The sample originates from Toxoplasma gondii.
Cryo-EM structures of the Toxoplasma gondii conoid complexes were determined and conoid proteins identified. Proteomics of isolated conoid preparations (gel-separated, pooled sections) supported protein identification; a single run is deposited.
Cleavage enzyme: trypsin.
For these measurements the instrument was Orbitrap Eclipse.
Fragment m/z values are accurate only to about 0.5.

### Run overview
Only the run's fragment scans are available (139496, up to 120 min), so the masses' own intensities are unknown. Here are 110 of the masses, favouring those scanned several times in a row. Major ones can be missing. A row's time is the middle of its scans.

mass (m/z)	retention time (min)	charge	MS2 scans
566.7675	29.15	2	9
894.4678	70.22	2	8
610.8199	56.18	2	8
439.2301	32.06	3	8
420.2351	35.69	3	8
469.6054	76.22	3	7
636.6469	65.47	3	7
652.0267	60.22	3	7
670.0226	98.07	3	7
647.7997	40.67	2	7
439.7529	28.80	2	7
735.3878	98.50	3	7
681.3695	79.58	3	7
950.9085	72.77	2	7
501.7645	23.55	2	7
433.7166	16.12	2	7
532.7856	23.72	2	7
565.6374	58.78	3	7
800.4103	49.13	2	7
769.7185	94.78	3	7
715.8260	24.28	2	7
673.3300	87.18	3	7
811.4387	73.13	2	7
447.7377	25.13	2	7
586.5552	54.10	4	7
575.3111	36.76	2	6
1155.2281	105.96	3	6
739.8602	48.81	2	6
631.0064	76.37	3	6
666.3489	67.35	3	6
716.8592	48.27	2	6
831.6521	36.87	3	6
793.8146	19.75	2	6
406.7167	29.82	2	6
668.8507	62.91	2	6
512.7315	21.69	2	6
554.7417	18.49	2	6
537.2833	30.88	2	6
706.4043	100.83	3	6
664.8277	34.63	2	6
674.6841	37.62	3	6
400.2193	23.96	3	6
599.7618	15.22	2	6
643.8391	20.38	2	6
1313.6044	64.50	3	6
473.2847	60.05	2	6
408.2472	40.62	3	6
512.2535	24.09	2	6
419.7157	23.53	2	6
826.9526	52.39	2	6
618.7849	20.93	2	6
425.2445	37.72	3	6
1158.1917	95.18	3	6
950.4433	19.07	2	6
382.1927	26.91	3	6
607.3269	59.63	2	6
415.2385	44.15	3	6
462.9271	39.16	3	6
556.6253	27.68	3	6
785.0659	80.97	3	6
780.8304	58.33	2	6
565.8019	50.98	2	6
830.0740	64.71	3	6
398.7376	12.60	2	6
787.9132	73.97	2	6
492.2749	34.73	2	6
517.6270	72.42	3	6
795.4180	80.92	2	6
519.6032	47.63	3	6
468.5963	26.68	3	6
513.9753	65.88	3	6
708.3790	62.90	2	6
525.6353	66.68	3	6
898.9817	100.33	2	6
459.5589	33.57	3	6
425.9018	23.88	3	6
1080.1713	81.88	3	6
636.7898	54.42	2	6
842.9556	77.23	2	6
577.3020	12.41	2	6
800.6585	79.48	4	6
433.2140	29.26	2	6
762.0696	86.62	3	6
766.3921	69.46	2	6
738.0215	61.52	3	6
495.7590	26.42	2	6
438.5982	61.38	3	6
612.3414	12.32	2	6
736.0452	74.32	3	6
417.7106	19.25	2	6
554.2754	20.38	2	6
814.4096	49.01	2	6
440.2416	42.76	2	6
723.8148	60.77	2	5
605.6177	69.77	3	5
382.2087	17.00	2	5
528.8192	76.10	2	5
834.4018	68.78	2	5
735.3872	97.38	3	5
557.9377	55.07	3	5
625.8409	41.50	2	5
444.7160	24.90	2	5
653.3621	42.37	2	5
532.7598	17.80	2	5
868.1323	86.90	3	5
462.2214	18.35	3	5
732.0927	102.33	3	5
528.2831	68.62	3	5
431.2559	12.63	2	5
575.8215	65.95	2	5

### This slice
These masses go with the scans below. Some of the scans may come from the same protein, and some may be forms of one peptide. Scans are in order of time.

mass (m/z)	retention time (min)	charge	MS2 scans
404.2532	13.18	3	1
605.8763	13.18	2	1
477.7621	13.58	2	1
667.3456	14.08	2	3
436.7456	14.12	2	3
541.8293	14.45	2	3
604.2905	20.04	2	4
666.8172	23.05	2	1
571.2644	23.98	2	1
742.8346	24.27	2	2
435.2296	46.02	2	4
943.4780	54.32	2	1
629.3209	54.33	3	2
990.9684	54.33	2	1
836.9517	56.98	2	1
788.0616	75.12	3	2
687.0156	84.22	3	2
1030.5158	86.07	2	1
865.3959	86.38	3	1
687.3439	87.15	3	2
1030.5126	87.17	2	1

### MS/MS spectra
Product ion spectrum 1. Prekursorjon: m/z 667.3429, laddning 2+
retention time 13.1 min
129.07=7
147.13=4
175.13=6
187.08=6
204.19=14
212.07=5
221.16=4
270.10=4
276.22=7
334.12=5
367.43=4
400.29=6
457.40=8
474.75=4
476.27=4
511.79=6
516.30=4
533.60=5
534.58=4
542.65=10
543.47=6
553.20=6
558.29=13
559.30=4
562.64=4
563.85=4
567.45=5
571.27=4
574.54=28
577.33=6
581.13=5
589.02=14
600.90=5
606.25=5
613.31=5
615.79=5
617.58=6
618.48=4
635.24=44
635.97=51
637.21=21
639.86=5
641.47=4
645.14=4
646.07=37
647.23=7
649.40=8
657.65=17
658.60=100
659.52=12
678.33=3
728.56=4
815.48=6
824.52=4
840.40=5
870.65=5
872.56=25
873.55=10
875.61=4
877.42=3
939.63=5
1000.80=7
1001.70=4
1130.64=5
Ion assignments: {"y1 +K": 147.13, "y2 +G": 204.19, "y4 +PV": 400.29, "y5 +G": 457.40, "y6 +T": 558.29, "y7 +V": 657.65, "y8 +A": 728.56, "y9 +S": 815.48, "y10 +G": 872.56, "y12++ +M(ox)K": 574.54, "b3 +GEM(ox)": 334.12, "b6 +KGS": 606.25, "b9 +AVT": 877.42, "y1-H2O": 129.07, "a7": 649.40, "prec-H2O++": 658.60, "y6 isotope": 559.30, "y10 isotope": 873.55}
Best match: GEM(ox)KGSAVTGPVGK (confidence 0.99)

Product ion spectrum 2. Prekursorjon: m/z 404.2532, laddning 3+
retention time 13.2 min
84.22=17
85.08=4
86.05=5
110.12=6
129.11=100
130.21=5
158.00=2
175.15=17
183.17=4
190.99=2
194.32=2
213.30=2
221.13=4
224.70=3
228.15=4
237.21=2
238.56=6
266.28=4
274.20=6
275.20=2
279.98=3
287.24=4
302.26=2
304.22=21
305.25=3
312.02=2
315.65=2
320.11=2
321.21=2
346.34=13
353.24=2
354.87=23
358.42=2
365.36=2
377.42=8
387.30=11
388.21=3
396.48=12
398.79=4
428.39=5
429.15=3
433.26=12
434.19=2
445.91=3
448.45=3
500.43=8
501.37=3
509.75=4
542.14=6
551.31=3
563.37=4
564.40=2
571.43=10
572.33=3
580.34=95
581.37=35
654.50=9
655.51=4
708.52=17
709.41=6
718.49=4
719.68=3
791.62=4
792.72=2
Ion assignments: {"y1 +R": 175.15, "y2 +V": 274.20, "y3 +I": 387.30, "y4 +I": 500.43, "y5 +A": 571.43, "y6 +M(ox)": 718.49, "y7++ +H": 428.39, "b2++ +KK": 129.11, "b9+++": 346.34, "immonium L/I": 86.05, "immonium H": 110.12, "y3 isotope": 388.21, "y4 isotope": 501.37, "y5 isotope": 572.33}
Best match: KKVHM(ox)AIIVR (confidence 0.99)

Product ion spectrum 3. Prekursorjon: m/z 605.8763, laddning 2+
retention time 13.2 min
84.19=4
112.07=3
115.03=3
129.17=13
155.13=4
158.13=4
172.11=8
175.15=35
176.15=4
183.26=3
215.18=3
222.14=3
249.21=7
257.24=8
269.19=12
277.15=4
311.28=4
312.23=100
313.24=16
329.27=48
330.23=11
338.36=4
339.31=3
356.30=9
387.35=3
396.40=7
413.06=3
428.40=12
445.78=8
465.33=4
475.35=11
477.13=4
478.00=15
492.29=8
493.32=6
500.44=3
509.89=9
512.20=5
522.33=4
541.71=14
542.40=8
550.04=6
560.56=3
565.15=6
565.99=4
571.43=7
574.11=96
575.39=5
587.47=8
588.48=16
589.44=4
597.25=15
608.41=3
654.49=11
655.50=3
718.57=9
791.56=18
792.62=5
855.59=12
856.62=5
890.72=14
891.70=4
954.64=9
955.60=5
Same neutral mass as scan 2, in a different charge state and at about the same time. Shared peaks include that scan's y1, y3, y4, y5, y6 and y7++.
Ion assignments: {"y1 +R": 175.15, "y3 +IV": 387.35, "y4 +I": 500.44, "y5 +A": 571.43, "y6 +M(ox)": 718.57, "y7 +H": 855.59, "y7++": 428.40, "y8 +V": 954.64, "y8++": 478.00, "b3 +KKV": 356.30, "y1-NH3": 158.13, "b3-H2O": 338.36, "b4-H2O": 475.35, "a4": 465.33, "prec-H2O++": 597.25, "y7 isotope": 856.62, "y8 isotope": 955.60}
Best match: KKVHM(ox)AIIVR (confidence 0.99)

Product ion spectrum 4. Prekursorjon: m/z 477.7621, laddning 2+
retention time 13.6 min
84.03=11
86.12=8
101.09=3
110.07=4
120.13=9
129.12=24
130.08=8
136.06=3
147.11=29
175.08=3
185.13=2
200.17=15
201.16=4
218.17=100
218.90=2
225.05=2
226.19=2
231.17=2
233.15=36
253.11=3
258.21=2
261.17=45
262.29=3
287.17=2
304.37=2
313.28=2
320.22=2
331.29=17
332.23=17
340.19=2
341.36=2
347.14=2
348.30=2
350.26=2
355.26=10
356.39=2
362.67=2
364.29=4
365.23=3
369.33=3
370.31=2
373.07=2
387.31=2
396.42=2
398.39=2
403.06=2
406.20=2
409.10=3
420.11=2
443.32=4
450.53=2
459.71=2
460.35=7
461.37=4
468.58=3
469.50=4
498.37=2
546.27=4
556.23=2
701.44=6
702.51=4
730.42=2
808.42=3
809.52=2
Ion assignments: none
Best match: no confident match

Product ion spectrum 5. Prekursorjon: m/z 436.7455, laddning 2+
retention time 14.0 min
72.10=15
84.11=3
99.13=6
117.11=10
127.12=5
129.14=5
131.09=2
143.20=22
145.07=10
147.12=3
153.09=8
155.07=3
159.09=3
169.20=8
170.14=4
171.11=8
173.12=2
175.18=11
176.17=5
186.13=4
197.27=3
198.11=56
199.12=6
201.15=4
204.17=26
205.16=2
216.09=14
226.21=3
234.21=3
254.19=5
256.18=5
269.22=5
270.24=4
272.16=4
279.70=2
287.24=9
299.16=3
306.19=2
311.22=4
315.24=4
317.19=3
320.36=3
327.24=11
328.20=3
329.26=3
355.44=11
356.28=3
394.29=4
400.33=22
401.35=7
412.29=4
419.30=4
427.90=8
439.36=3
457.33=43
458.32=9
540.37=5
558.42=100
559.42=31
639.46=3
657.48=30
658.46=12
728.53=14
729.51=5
Compared with scan 1, this peptide measures about 461.19 Da lighter. The peaks in common include scan 1's y1, y2, y4, y5, y6, y7 and y8. Shifted by that mass: scan 1's b6 to 145.07 (b2 here).
Ion assignments: {"y1 +K": 147.12, "y2 +G": 204.17, "y4 +PV": 400.33, "y5 +G": 457.33, "y6 +T": 558.42, "y7 +V": 657.48, "y7++": 329.26, "y8 +A": 728.53, "b2 +GS": 145.07, "b3 +A": 216.09, "b4 +V": 315.24, "y1-H2O": 129.14, "y5-H2O": 439.36, "y6-H2O": 540.37, "y7-H2O": 639.46, "b2-H2O": 127.12, "b3-H2O": 198.11, "a2": 117.11, "a4": 287.24, "immonium V": 72.10, "y4 isotope": 401.35, "y5 isotope": 458.32, "y6 isotope": 559.42, "y7 isotope": 658.46, "y8 isotope": 729.51}
Best match: GSAVTGPVGK (confidence 0.99)

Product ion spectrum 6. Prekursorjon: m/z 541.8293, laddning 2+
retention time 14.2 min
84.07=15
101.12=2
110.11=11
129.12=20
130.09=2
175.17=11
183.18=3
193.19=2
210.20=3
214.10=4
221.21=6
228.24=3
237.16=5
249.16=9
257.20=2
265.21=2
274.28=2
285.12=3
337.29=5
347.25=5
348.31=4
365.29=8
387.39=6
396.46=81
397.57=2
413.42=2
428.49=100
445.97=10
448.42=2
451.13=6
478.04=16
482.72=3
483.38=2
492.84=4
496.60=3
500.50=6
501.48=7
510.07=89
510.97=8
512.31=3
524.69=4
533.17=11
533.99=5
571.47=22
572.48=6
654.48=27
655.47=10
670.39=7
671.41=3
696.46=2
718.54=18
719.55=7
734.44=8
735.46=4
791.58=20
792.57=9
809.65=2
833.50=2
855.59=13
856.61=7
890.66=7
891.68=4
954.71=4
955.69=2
Relative to scan 2, this peptide measures about 128.09 Da lighter. The peaks in common include scan 2's y1, y2, y3, y4, y5, y6 and y7++.
Ion assignments: {"y1 +R": 175.17, "y2 +V": 274.28, "y3 +I": 387.39, "y4 +I": 500.50, "y5 +A": 571.47, "y6 +M(ox)": 718.54, "y7 +H": 855.59, "y7++": 428.49, "y8 +V": 954.71, "y8++": 478.04, "b2 +KV": 228.24, "b3 +H": 365.29, "b4 +M(ox)": 512.31, "b6 +AI": 696.46, "b7 +I": 809.65, "y2-NH3": 257.20, "y4-NH3": 483.38, "b2-H2O": 210.20, "b3-H2O": 347.25, "b7-H2O": 791.58, "b7-H2O++": 396.46, "b8-H2O": 890.66, "b8-H2O++": 445.97, "a1": 101.12, "a3": 337.29, "prec-H2O++": 533.17, "immonium H": 110.11, "y5 isotope": 572.48, "y6 isotope": 719.55, "b7-H2O isotope": 792.57, "y7 isotope": 856.61, "y8 isotope": 955.69}
Best match: KVHM(ox)AIIVR (confidence 0.99)

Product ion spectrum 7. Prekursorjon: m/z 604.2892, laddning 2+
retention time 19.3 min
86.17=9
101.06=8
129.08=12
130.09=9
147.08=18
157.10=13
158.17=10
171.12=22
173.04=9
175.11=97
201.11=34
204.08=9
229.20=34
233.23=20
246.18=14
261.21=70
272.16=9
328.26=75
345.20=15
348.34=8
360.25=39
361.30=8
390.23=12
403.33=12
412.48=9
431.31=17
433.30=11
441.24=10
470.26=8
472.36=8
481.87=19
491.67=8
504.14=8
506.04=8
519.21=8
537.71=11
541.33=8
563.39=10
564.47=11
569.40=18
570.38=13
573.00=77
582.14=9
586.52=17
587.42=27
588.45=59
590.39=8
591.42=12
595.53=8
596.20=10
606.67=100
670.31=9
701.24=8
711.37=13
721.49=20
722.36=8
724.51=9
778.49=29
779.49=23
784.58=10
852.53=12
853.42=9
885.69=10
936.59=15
Ion assignments: {"y1 +R": 175.11, "y4 +ASG": 390.23, "y7 +PSF": 721.49, "y8 +G": 778.49, "y10 +GT": 936.59, "y11++ +A": 504.14, "b2 +EA": 201.11, "b3 +A": 272.16, "b6-NH3": 470.26, "prec-H2O++": 595.53, "y7 isotope": 722.36}
Best match: EAAGTGPSFASGR (confidence 0.99)

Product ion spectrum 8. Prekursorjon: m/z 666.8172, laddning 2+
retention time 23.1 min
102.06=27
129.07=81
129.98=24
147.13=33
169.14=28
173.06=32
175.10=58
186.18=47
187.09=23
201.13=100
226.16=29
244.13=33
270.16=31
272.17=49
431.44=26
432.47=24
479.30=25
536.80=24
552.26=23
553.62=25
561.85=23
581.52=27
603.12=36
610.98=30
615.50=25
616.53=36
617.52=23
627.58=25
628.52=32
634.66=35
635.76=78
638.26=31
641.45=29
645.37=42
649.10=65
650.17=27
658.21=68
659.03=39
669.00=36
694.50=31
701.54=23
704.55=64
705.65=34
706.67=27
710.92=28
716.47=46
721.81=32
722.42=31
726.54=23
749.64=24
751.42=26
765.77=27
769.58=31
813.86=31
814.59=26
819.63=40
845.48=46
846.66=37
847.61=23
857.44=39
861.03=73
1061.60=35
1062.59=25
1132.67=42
Ion assignments: {"y1 +R": 175.10, "y5": 615.50, "y6 +T": 716.47, "y7 +E": 845.48, "y9 +SE": 1061.60, "y10 +A": 1132.67, "b2 +AE": 201.13, "a2": 173.06, "a3": 244.13, "y2 or b3": 272.17, "prec-H2O++": 658.21, "y9 isotope": 1062.59}
Best match: AEASEETETLPR (confidence 0.99)

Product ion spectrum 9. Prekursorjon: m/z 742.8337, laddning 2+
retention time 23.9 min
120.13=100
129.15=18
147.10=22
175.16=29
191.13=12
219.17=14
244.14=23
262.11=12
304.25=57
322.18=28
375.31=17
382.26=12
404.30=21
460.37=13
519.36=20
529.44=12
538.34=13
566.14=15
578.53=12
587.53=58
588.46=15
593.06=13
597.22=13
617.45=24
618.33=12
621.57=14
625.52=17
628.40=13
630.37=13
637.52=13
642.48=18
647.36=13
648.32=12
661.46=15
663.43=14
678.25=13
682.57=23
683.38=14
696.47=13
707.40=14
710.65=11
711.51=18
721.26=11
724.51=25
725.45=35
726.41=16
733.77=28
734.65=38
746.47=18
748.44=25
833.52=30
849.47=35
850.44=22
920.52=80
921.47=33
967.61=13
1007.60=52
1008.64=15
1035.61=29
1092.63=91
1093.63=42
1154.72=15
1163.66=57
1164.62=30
Ion assignments: {"y5": 617.45, "y6 +E": 746.47, "y7 +S": 833.52, "y8 +S": 920.52, "y9 +D": 1035.61, "y10 +G": 1092.63, "y11 +A": 1163.66, "b3 +SSF": 322.18, "b3-H2O": 304.25, "a2": 147.10, "b2 or y1": 175.16, "y3 or b4-H2O": 375.31, "immonium F": 120.13, "y5 isotope": 618.33, "y8 isotope": 921.47, "y10 isotope": 1093.63, "y11 isotope": 1164.62}
Best match: SSFAGDSSEQNSLR (confidence 0.99)

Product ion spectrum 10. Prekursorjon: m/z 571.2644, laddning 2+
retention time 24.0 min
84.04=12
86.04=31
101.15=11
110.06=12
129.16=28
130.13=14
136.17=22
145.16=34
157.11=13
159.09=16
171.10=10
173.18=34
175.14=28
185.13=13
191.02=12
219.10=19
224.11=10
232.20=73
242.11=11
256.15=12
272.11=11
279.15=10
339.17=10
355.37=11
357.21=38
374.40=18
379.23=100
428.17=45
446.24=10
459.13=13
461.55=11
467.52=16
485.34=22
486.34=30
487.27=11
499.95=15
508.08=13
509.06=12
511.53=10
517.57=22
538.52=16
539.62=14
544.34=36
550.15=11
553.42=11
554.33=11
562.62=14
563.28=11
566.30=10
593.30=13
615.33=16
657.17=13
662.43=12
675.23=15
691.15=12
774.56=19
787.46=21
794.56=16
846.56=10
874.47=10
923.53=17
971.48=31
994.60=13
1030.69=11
Ion assignments: {"y1 +R": 175.14, "y4 +VYE": 566.30, "y6 +VE": 794.56, "y7 +E": 923.53, "y8 +A": 994.60, "b2 +M(ox)A": 219.10, "y1-H2O": 157.11, "prec-H2O++": 562.62, "immonium Y": 136.17}
Best match: M(ox)AEVEVYER (confidence 0.75)

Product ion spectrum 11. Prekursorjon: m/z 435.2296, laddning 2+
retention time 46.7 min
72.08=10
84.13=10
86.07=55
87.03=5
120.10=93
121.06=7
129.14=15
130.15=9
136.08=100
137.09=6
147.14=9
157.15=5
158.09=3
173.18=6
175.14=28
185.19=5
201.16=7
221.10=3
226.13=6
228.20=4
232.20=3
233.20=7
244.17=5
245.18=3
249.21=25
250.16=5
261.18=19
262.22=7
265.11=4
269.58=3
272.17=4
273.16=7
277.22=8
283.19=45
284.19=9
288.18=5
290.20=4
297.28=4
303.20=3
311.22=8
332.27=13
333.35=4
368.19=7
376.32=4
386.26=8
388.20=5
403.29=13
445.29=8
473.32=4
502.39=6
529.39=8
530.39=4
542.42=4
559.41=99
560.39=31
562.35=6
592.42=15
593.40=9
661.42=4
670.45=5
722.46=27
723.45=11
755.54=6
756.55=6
Ion assignments: none
Best match: none found

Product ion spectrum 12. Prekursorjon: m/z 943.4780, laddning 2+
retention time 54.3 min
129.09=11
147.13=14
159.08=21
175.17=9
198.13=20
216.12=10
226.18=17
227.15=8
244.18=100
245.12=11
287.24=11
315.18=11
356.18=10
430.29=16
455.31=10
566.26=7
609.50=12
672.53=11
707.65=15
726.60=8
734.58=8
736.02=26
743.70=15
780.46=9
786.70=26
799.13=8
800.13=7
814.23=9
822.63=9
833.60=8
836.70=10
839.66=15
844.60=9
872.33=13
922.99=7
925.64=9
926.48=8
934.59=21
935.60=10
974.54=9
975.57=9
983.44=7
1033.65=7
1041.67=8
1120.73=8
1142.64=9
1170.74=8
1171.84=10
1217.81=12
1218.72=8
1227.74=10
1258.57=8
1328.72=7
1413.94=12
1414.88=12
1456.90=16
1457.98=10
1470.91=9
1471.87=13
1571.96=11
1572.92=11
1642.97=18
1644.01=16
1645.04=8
Compared with scan 5, the neutral mass is about 1013.46 Da heavier. Shared peaks include that scan's b3, b4 and y1. Moved by the same mass: that scan's y2 to 1217.81 (y10 here), y4 to 1413.94 (y12 here), y5 to 1470.91 (y13 here), y6 to 1571.96 (y14 here).
Ion assignments: {"y1 +K": 147.13, "y2 +P": 244.18, "y3 +W": 430.29, "y5 +EL": 672.53, "y6 +A": 743.70, "y10": 1217.81, "y10++": 609.50, "y12 +PV": 1413.94, "y12++": 707.65, "y13 +G": 1470.91, "y13++": 736.02, "y14 +T": 1571.96, "y14++": 786.70, "b3 +GSA": 216.12, "b4 +V": 315.18, "b9": 726.60, "b11 +KE": 983.44, "b15": 1456.90, "b16 +W": 1642.97, "y2-H2O": 226.18, "y9-H2O": 1142.64, "b3-H2O": 198.13, "b6-H2O": 455.31, "b10-H2O": 836.70, "a4": 287.24, "prec-H2O++": 934.59, "immonium W": 159.08, "y10 isotope": 1218.72, "y12 isotope": 1414.88, "b15 isotope": 1457.98, "y14 isotope": 1572.92, "b16 isotope": 1644.01}
Best match: GSAVTGPVGKEC(cam)AELWPK (confidence 0.99)

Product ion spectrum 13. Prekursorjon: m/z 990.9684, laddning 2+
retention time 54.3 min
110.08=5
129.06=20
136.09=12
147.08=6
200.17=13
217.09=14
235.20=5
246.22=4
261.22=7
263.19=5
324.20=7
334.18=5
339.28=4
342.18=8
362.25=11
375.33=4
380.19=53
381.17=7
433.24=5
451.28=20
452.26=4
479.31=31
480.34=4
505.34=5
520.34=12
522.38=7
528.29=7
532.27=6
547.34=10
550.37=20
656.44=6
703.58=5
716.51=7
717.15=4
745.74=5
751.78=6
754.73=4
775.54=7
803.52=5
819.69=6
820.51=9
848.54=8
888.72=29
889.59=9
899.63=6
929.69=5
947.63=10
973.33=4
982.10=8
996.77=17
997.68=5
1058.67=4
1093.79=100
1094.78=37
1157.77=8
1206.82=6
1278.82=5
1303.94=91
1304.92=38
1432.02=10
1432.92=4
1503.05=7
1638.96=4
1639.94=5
Ion assignments: none
Best match: unassigned

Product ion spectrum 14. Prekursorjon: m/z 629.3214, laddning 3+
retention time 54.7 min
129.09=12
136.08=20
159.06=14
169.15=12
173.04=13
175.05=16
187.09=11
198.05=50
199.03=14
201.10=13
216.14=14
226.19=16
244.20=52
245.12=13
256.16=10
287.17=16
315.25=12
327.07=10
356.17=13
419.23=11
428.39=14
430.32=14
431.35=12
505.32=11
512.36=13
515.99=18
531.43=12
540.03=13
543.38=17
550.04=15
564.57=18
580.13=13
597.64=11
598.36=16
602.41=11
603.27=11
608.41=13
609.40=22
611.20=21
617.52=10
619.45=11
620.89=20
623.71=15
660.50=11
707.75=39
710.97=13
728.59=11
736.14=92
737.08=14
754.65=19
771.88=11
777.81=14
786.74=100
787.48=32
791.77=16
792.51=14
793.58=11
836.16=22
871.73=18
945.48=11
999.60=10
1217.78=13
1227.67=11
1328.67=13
Same neutral mass as scan 12, at another charge and at about the same time. Shared peaks include scan 12's b4, y2, y3, y10, y10++, y12++, y13++ and y14++.
Ion assignments: {"y2 +PK": 244.20, "y3 +W": 430.32, "y4 +L": 543.38, "y10": 1217.78, "y10++": 609.40, "y12++ +PV": 707.75, "y13++ +G": 736.14, "y14++ +T": 786.74, "y15++ +V": 836.16, "y16++ +A": 871.73, "b3 +GSA": 216.14, "b4 +V": 315.25, "y1-H2O": 129.09, "y2-H2O": 226.19, "b3-H2O": 198.05, "a4": 287.17, "prec-H2O+++": 623.71, "immonium W": 159.06}
Best match: GSAVTGPVGKEC(cam)AELWPK (confidence 0.99)

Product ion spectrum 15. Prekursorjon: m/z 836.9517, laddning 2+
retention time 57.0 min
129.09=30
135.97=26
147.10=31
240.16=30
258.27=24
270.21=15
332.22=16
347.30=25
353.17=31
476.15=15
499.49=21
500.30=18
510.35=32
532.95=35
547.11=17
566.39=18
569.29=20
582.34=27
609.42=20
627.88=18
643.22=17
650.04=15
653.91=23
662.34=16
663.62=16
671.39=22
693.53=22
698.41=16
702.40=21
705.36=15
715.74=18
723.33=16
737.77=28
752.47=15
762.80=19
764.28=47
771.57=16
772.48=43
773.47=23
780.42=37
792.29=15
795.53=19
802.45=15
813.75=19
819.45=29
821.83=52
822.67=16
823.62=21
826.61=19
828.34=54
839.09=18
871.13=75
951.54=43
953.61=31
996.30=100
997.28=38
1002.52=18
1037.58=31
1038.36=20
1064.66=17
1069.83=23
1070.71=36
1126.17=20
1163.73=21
Ion assignments: none
Best match: no reliable match

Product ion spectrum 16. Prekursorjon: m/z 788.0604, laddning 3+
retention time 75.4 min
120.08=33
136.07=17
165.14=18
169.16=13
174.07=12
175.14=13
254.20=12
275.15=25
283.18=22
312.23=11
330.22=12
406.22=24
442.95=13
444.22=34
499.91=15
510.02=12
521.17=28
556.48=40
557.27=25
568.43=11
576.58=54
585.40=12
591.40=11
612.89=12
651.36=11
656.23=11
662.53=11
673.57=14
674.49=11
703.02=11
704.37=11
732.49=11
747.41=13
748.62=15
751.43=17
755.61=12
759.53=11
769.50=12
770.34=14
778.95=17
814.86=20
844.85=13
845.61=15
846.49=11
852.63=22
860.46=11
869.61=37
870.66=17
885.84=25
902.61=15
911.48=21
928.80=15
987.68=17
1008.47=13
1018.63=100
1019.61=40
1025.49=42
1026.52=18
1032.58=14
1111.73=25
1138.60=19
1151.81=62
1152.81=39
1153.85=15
Ion assignments: {"y3 +GAK": 275.15, "y6 +DNS": 591.40, "y7 +C(cam)": 751.43, "y8 +C(cam)": 911.48, "y9 +N": 1025.49, "y10 +I": 1138.60, "b8++": 442.95, "b10++ +VG": 521.17, "b11 +A": 1111.73, "b11++": 556.48, "b12++ +L": 612.89, "y9-NH3": 1008.47, "b7-H2O": 769.50, "a1": 120.08, "a7": 759.53, "y9 isotope": 1026.52}
Best match: M(ox)RVTLGLPVGALINC(cam)C(cam)DNSGAK (confidence 0.90)

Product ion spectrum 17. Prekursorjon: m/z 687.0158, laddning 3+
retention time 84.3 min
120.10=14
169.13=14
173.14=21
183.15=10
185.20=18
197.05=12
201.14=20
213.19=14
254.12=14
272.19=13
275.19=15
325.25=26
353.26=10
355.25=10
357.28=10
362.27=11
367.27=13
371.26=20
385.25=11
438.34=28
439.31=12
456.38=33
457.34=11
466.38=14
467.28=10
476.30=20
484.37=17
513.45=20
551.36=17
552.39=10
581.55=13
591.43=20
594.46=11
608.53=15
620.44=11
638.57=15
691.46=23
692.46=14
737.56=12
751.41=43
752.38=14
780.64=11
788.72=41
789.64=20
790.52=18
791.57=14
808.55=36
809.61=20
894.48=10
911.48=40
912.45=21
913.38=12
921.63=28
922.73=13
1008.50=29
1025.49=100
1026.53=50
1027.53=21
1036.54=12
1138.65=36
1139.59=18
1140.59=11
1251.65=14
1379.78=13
Compared with scan 16, the neutral mass is about 303.13 Da lighter. Recurring here: scan 16's y3, y6, y7, y8, y9 and y10. Shifted by that mass: scan 16's b11 to 808.55 (b9 here).
Ion assignments: {"y3 +GAK": 275.19, "y4 +S": 362.27, "y5 +N": 476.30, "y6 +D": 591.43, "y7 +C(cam)": 751.41, "y8 +C(cam)": 911.48, "y9 +N": 1025.49, "y9++": 513.45, "y10 +I": 1138.65, "y11 +L": 1251.65, "y13 +GA": 1379.78, "y15++ +PV": 788.72, "b2 +VT": 201.14, "b4 +LG": 371.26, "b5 +L": 484.37, "b6 +P": 581.55, "b8 +VG": 737.56, "b9 +A": 808.55, "b2-H2O": 183.15, "b4-H2O": 353.26, "b5-H2O": 466.38, "y8++ or a5": 456.38, "b10 or b18++": 921.63, "y7 isotope": 752.38, "b9 isotope": 809.61, "y8 isotope": 912.45, "y9 isotope": 1026.53, "y10 isotope": 1139.59}
Best match: VTLGLPVGALINC(cam)C(cam)DNSGAK (confidence 0.99)

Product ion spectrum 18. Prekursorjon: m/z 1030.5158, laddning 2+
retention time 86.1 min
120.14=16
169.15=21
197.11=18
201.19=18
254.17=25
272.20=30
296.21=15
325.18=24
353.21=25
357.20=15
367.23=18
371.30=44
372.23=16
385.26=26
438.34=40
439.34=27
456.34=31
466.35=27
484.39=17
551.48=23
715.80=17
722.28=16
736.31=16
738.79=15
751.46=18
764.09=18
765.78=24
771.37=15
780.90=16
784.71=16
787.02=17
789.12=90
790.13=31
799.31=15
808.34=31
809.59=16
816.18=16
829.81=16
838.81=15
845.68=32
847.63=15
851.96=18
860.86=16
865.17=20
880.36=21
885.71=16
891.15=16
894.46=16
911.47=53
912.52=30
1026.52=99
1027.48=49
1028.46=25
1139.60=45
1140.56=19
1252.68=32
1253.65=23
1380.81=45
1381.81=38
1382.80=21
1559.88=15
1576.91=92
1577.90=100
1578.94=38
Against scan 17, the neutral mass is about 0.99 Da heavier. Recurring here: that scan's b2, b4, b5, y7, y8 and y15++.
Ion assignments: {"y7": 751.46, "y8 +C(cam)": 911.47, "y9 +N(deam)": 1026.52, "y10 +I": 1139.60, "y11 +L": 1252.68, "y13 +GA": 1380.81, "y15 +PV": 1576.91, "y15++": 789.12, "y16++ +L": 845.68, "b2 +VT": 201.19, "b4 +LG": 371.30, "b5 +L": 484.39, "y8-NH3": 894.46, "y15-NH3": 1559.88, "y17-H2O++": 865.17, "b5-H2O": 466.35, "y8 isotope": 912.52, "y9 isotope": 1027.48, "y10 isotope": 1140.56, "y11 isotope": 1253.65, "y13 isotope": 1381.81, "y15 isotope": 1577.90}
Best match: VTLGLPVGALIN(deam)C(cam)C(cam)DNSGAK (confidence 0.90)

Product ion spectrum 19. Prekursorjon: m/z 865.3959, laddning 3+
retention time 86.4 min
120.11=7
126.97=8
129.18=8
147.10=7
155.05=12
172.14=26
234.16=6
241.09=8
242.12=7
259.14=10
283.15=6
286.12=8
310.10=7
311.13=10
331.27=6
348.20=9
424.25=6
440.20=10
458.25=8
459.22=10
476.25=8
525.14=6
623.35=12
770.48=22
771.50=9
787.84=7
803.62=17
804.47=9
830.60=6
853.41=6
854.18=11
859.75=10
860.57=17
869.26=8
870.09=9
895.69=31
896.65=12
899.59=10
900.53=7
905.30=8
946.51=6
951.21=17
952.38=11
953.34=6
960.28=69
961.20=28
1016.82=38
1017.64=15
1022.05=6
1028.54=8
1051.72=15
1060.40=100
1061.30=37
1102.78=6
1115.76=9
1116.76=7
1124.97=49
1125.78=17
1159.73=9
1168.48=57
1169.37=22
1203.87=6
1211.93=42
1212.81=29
Ion assignments: none
Best match: unknown

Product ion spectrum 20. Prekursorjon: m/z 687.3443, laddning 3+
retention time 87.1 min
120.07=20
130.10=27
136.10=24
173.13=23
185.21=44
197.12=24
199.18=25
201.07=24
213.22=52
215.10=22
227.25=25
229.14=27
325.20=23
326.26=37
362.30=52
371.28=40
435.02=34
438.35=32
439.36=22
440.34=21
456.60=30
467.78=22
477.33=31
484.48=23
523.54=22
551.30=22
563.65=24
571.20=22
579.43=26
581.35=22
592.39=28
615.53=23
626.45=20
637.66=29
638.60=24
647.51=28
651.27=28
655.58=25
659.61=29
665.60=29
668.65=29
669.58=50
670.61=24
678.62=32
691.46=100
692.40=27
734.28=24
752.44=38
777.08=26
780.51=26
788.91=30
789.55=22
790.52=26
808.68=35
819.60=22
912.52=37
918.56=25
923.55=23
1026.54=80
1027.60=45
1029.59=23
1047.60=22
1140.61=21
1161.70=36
Same neutral mass as scan 18, in a different charge state. A modification may sit on another residue here, which would move the fragments between the two sites. Recurring here: that scan's b4, b5, y9 and y15++.
Ion assignments: {"y4": 362.30, "y5 +N(deam)": 477.33, "y6 +D": 592.39, "y7 +C(cam)": 752.44, "y8 +C(cam)": 912.52, "y9 +N": 1026.54, "y15++": 788.91, "b4": 371.28, "b5 +L": 484.48, "b6 +P": 581.35, "b9 +VGA": 808.68, "b9-H2O": 790.52, "y9 isotope": 1027.60}
Best match: VTLGLPVGALINC(cam)C(cam)DN(deam)SGAK (confidence 0.98)

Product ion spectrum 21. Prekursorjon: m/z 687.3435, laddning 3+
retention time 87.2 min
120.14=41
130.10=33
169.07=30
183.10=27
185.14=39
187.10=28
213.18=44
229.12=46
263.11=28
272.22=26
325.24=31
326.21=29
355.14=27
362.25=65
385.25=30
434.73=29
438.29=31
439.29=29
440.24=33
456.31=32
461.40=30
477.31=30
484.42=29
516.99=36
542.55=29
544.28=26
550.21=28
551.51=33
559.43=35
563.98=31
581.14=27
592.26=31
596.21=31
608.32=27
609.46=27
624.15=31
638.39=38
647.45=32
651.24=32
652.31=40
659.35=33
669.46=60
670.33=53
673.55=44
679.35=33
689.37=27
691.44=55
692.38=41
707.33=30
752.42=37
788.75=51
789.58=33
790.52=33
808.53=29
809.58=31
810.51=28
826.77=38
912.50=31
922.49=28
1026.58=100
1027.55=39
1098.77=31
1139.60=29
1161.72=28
Same precursor as scan 20 and at about the same time. Shared peaks include that scan's b5, b9, y4, y5, y6, y7, y8 and y9.
Ion assignments: {"y4": 362.25, "y5 +N(deam)": 477.31, "y6 +D": 592.26, "y7 +C(cam)": 752.42, "y8 +C(cam)": 912.50, "y9 +N": 1026.58, "y10 +I": 1139.60, "b5": 484.42, "b9": 808.53, "b10++ +L": 461.40, "b2-H2O": 183.10, "y9 isotope": 1027.55}
Best match: VTLGLPVGALINC(cam)C(cam)DN(deam)SGAK (confidence 0.98)

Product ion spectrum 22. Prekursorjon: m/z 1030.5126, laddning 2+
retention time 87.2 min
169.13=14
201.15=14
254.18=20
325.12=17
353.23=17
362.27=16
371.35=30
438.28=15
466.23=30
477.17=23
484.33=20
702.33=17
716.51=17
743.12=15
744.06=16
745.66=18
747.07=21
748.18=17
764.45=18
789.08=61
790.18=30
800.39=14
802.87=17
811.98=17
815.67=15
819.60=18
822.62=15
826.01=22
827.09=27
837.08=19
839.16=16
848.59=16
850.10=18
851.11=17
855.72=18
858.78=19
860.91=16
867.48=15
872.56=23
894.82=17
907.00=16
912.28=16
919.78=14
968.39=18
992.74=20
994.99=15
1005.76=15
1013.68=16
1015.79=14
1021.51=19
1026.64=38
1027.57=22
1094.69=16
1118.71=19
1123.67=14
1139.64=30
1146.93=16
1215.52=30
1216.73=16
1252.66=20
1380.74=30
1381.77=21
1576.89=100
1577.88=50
Same neutral mass as scan 20, at another charge and at about the same time. The peaks in common include scan 20's b4, b5, y4, y5, y8, y9 and y15++.
Ion assignments: {"y4": 362.27, "y5 +N(deam)": 477.17, "y8 +C(cam)C(cam)D": 912.28, "y9 +N": 1026.64, "y10 +I": 1139.64, "y11 +L": 1252.66, "y13 +GA": 1380.74, "y15 +PV": 1576.89, "y15++": 789.08, "b2 +VT": 201.15, "b4 +LG": 371.35, "b5 +L": 484.33, "b4-H2O": 353.23, "prec-H2O++": 1021.51, "y9 isotope": 1027.57, "y13 isotope": 1381.77, "y15 isotope": 1577.88}
Best match: VTLGLPVGALINC(cam)C(cam)DN(deam)SGAK (confidence 0.98)

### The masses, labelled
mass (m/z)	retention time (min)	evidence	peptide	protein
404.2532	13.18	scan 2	KKVHM(ox)AIIVR	RPL23
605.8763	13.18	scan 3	KKVHM(ox)AIIVR	RPL23
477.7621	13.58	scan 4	unassigned	-
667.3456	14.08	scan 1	GEM(ox)KGSAVTGPVGK	RPL23
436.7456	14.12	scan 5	GSAVTGPVGK	RPL23
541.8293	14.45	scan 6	KVHM(ox)AIIVR	RPL23
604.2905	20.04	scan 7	EAAGTGPSFASGR	LisH protein (A0A125YHD3)
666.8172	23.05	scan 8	AEASEETETLPR	CPSF A subunit region protein (A0A7J6JZ65)
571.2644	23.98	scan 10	M(ox)AEVEVYER (uncertain)	LisH protein (A0A125YHD3), if the peptide is right
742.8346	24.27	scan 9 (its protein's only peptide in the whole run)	SSFAGDSSEQNSLR	Esterase/lipase/thioesterase domain-containing protein (A0A125YSQ5) (rests on one peptide)
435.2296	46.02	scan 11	unassigned	-
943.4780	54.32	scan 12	GSAVTGPVGKEC(cam)AELWPK	RPL23
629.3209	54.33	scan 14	GSAVTGPVGKEC(cam)AELWPK	RPL23
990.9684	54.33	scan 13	unassigned	-
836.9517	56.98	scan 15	unassigned	-
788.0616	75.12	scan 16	M(ox)RVTLGLPVGALINC(cam)C(cam)DNSGAK	RPL23
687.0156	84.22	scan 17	VTLGLPVGALINC(cam)C(cam)DNSGAK	RPL23
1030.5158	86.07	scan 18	VTLGLPVGALIN(deam)C(cam)C(cam)DNSGAK	RPL23
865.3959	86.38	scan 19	unassigned	-
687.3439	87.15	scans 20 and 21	VTLGLPVGALINC(cam)C(cam)DN(deam)SGAK	RPL23
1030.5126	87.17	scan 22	VTLGLPVGALINC(cam)C(cam)DN(deam)SGAK	RPL23

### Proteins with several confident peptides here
- Scans 1, 2, 3, 5, 6, 12, 14, 16, 17, 18, 20, 21 and 22: 7 peptides of Ribosomal protein RPL23 (RPL23, A0A125YJR7). These scans cover residues 13-34, 73-82 and 109-130 of its 139 residues.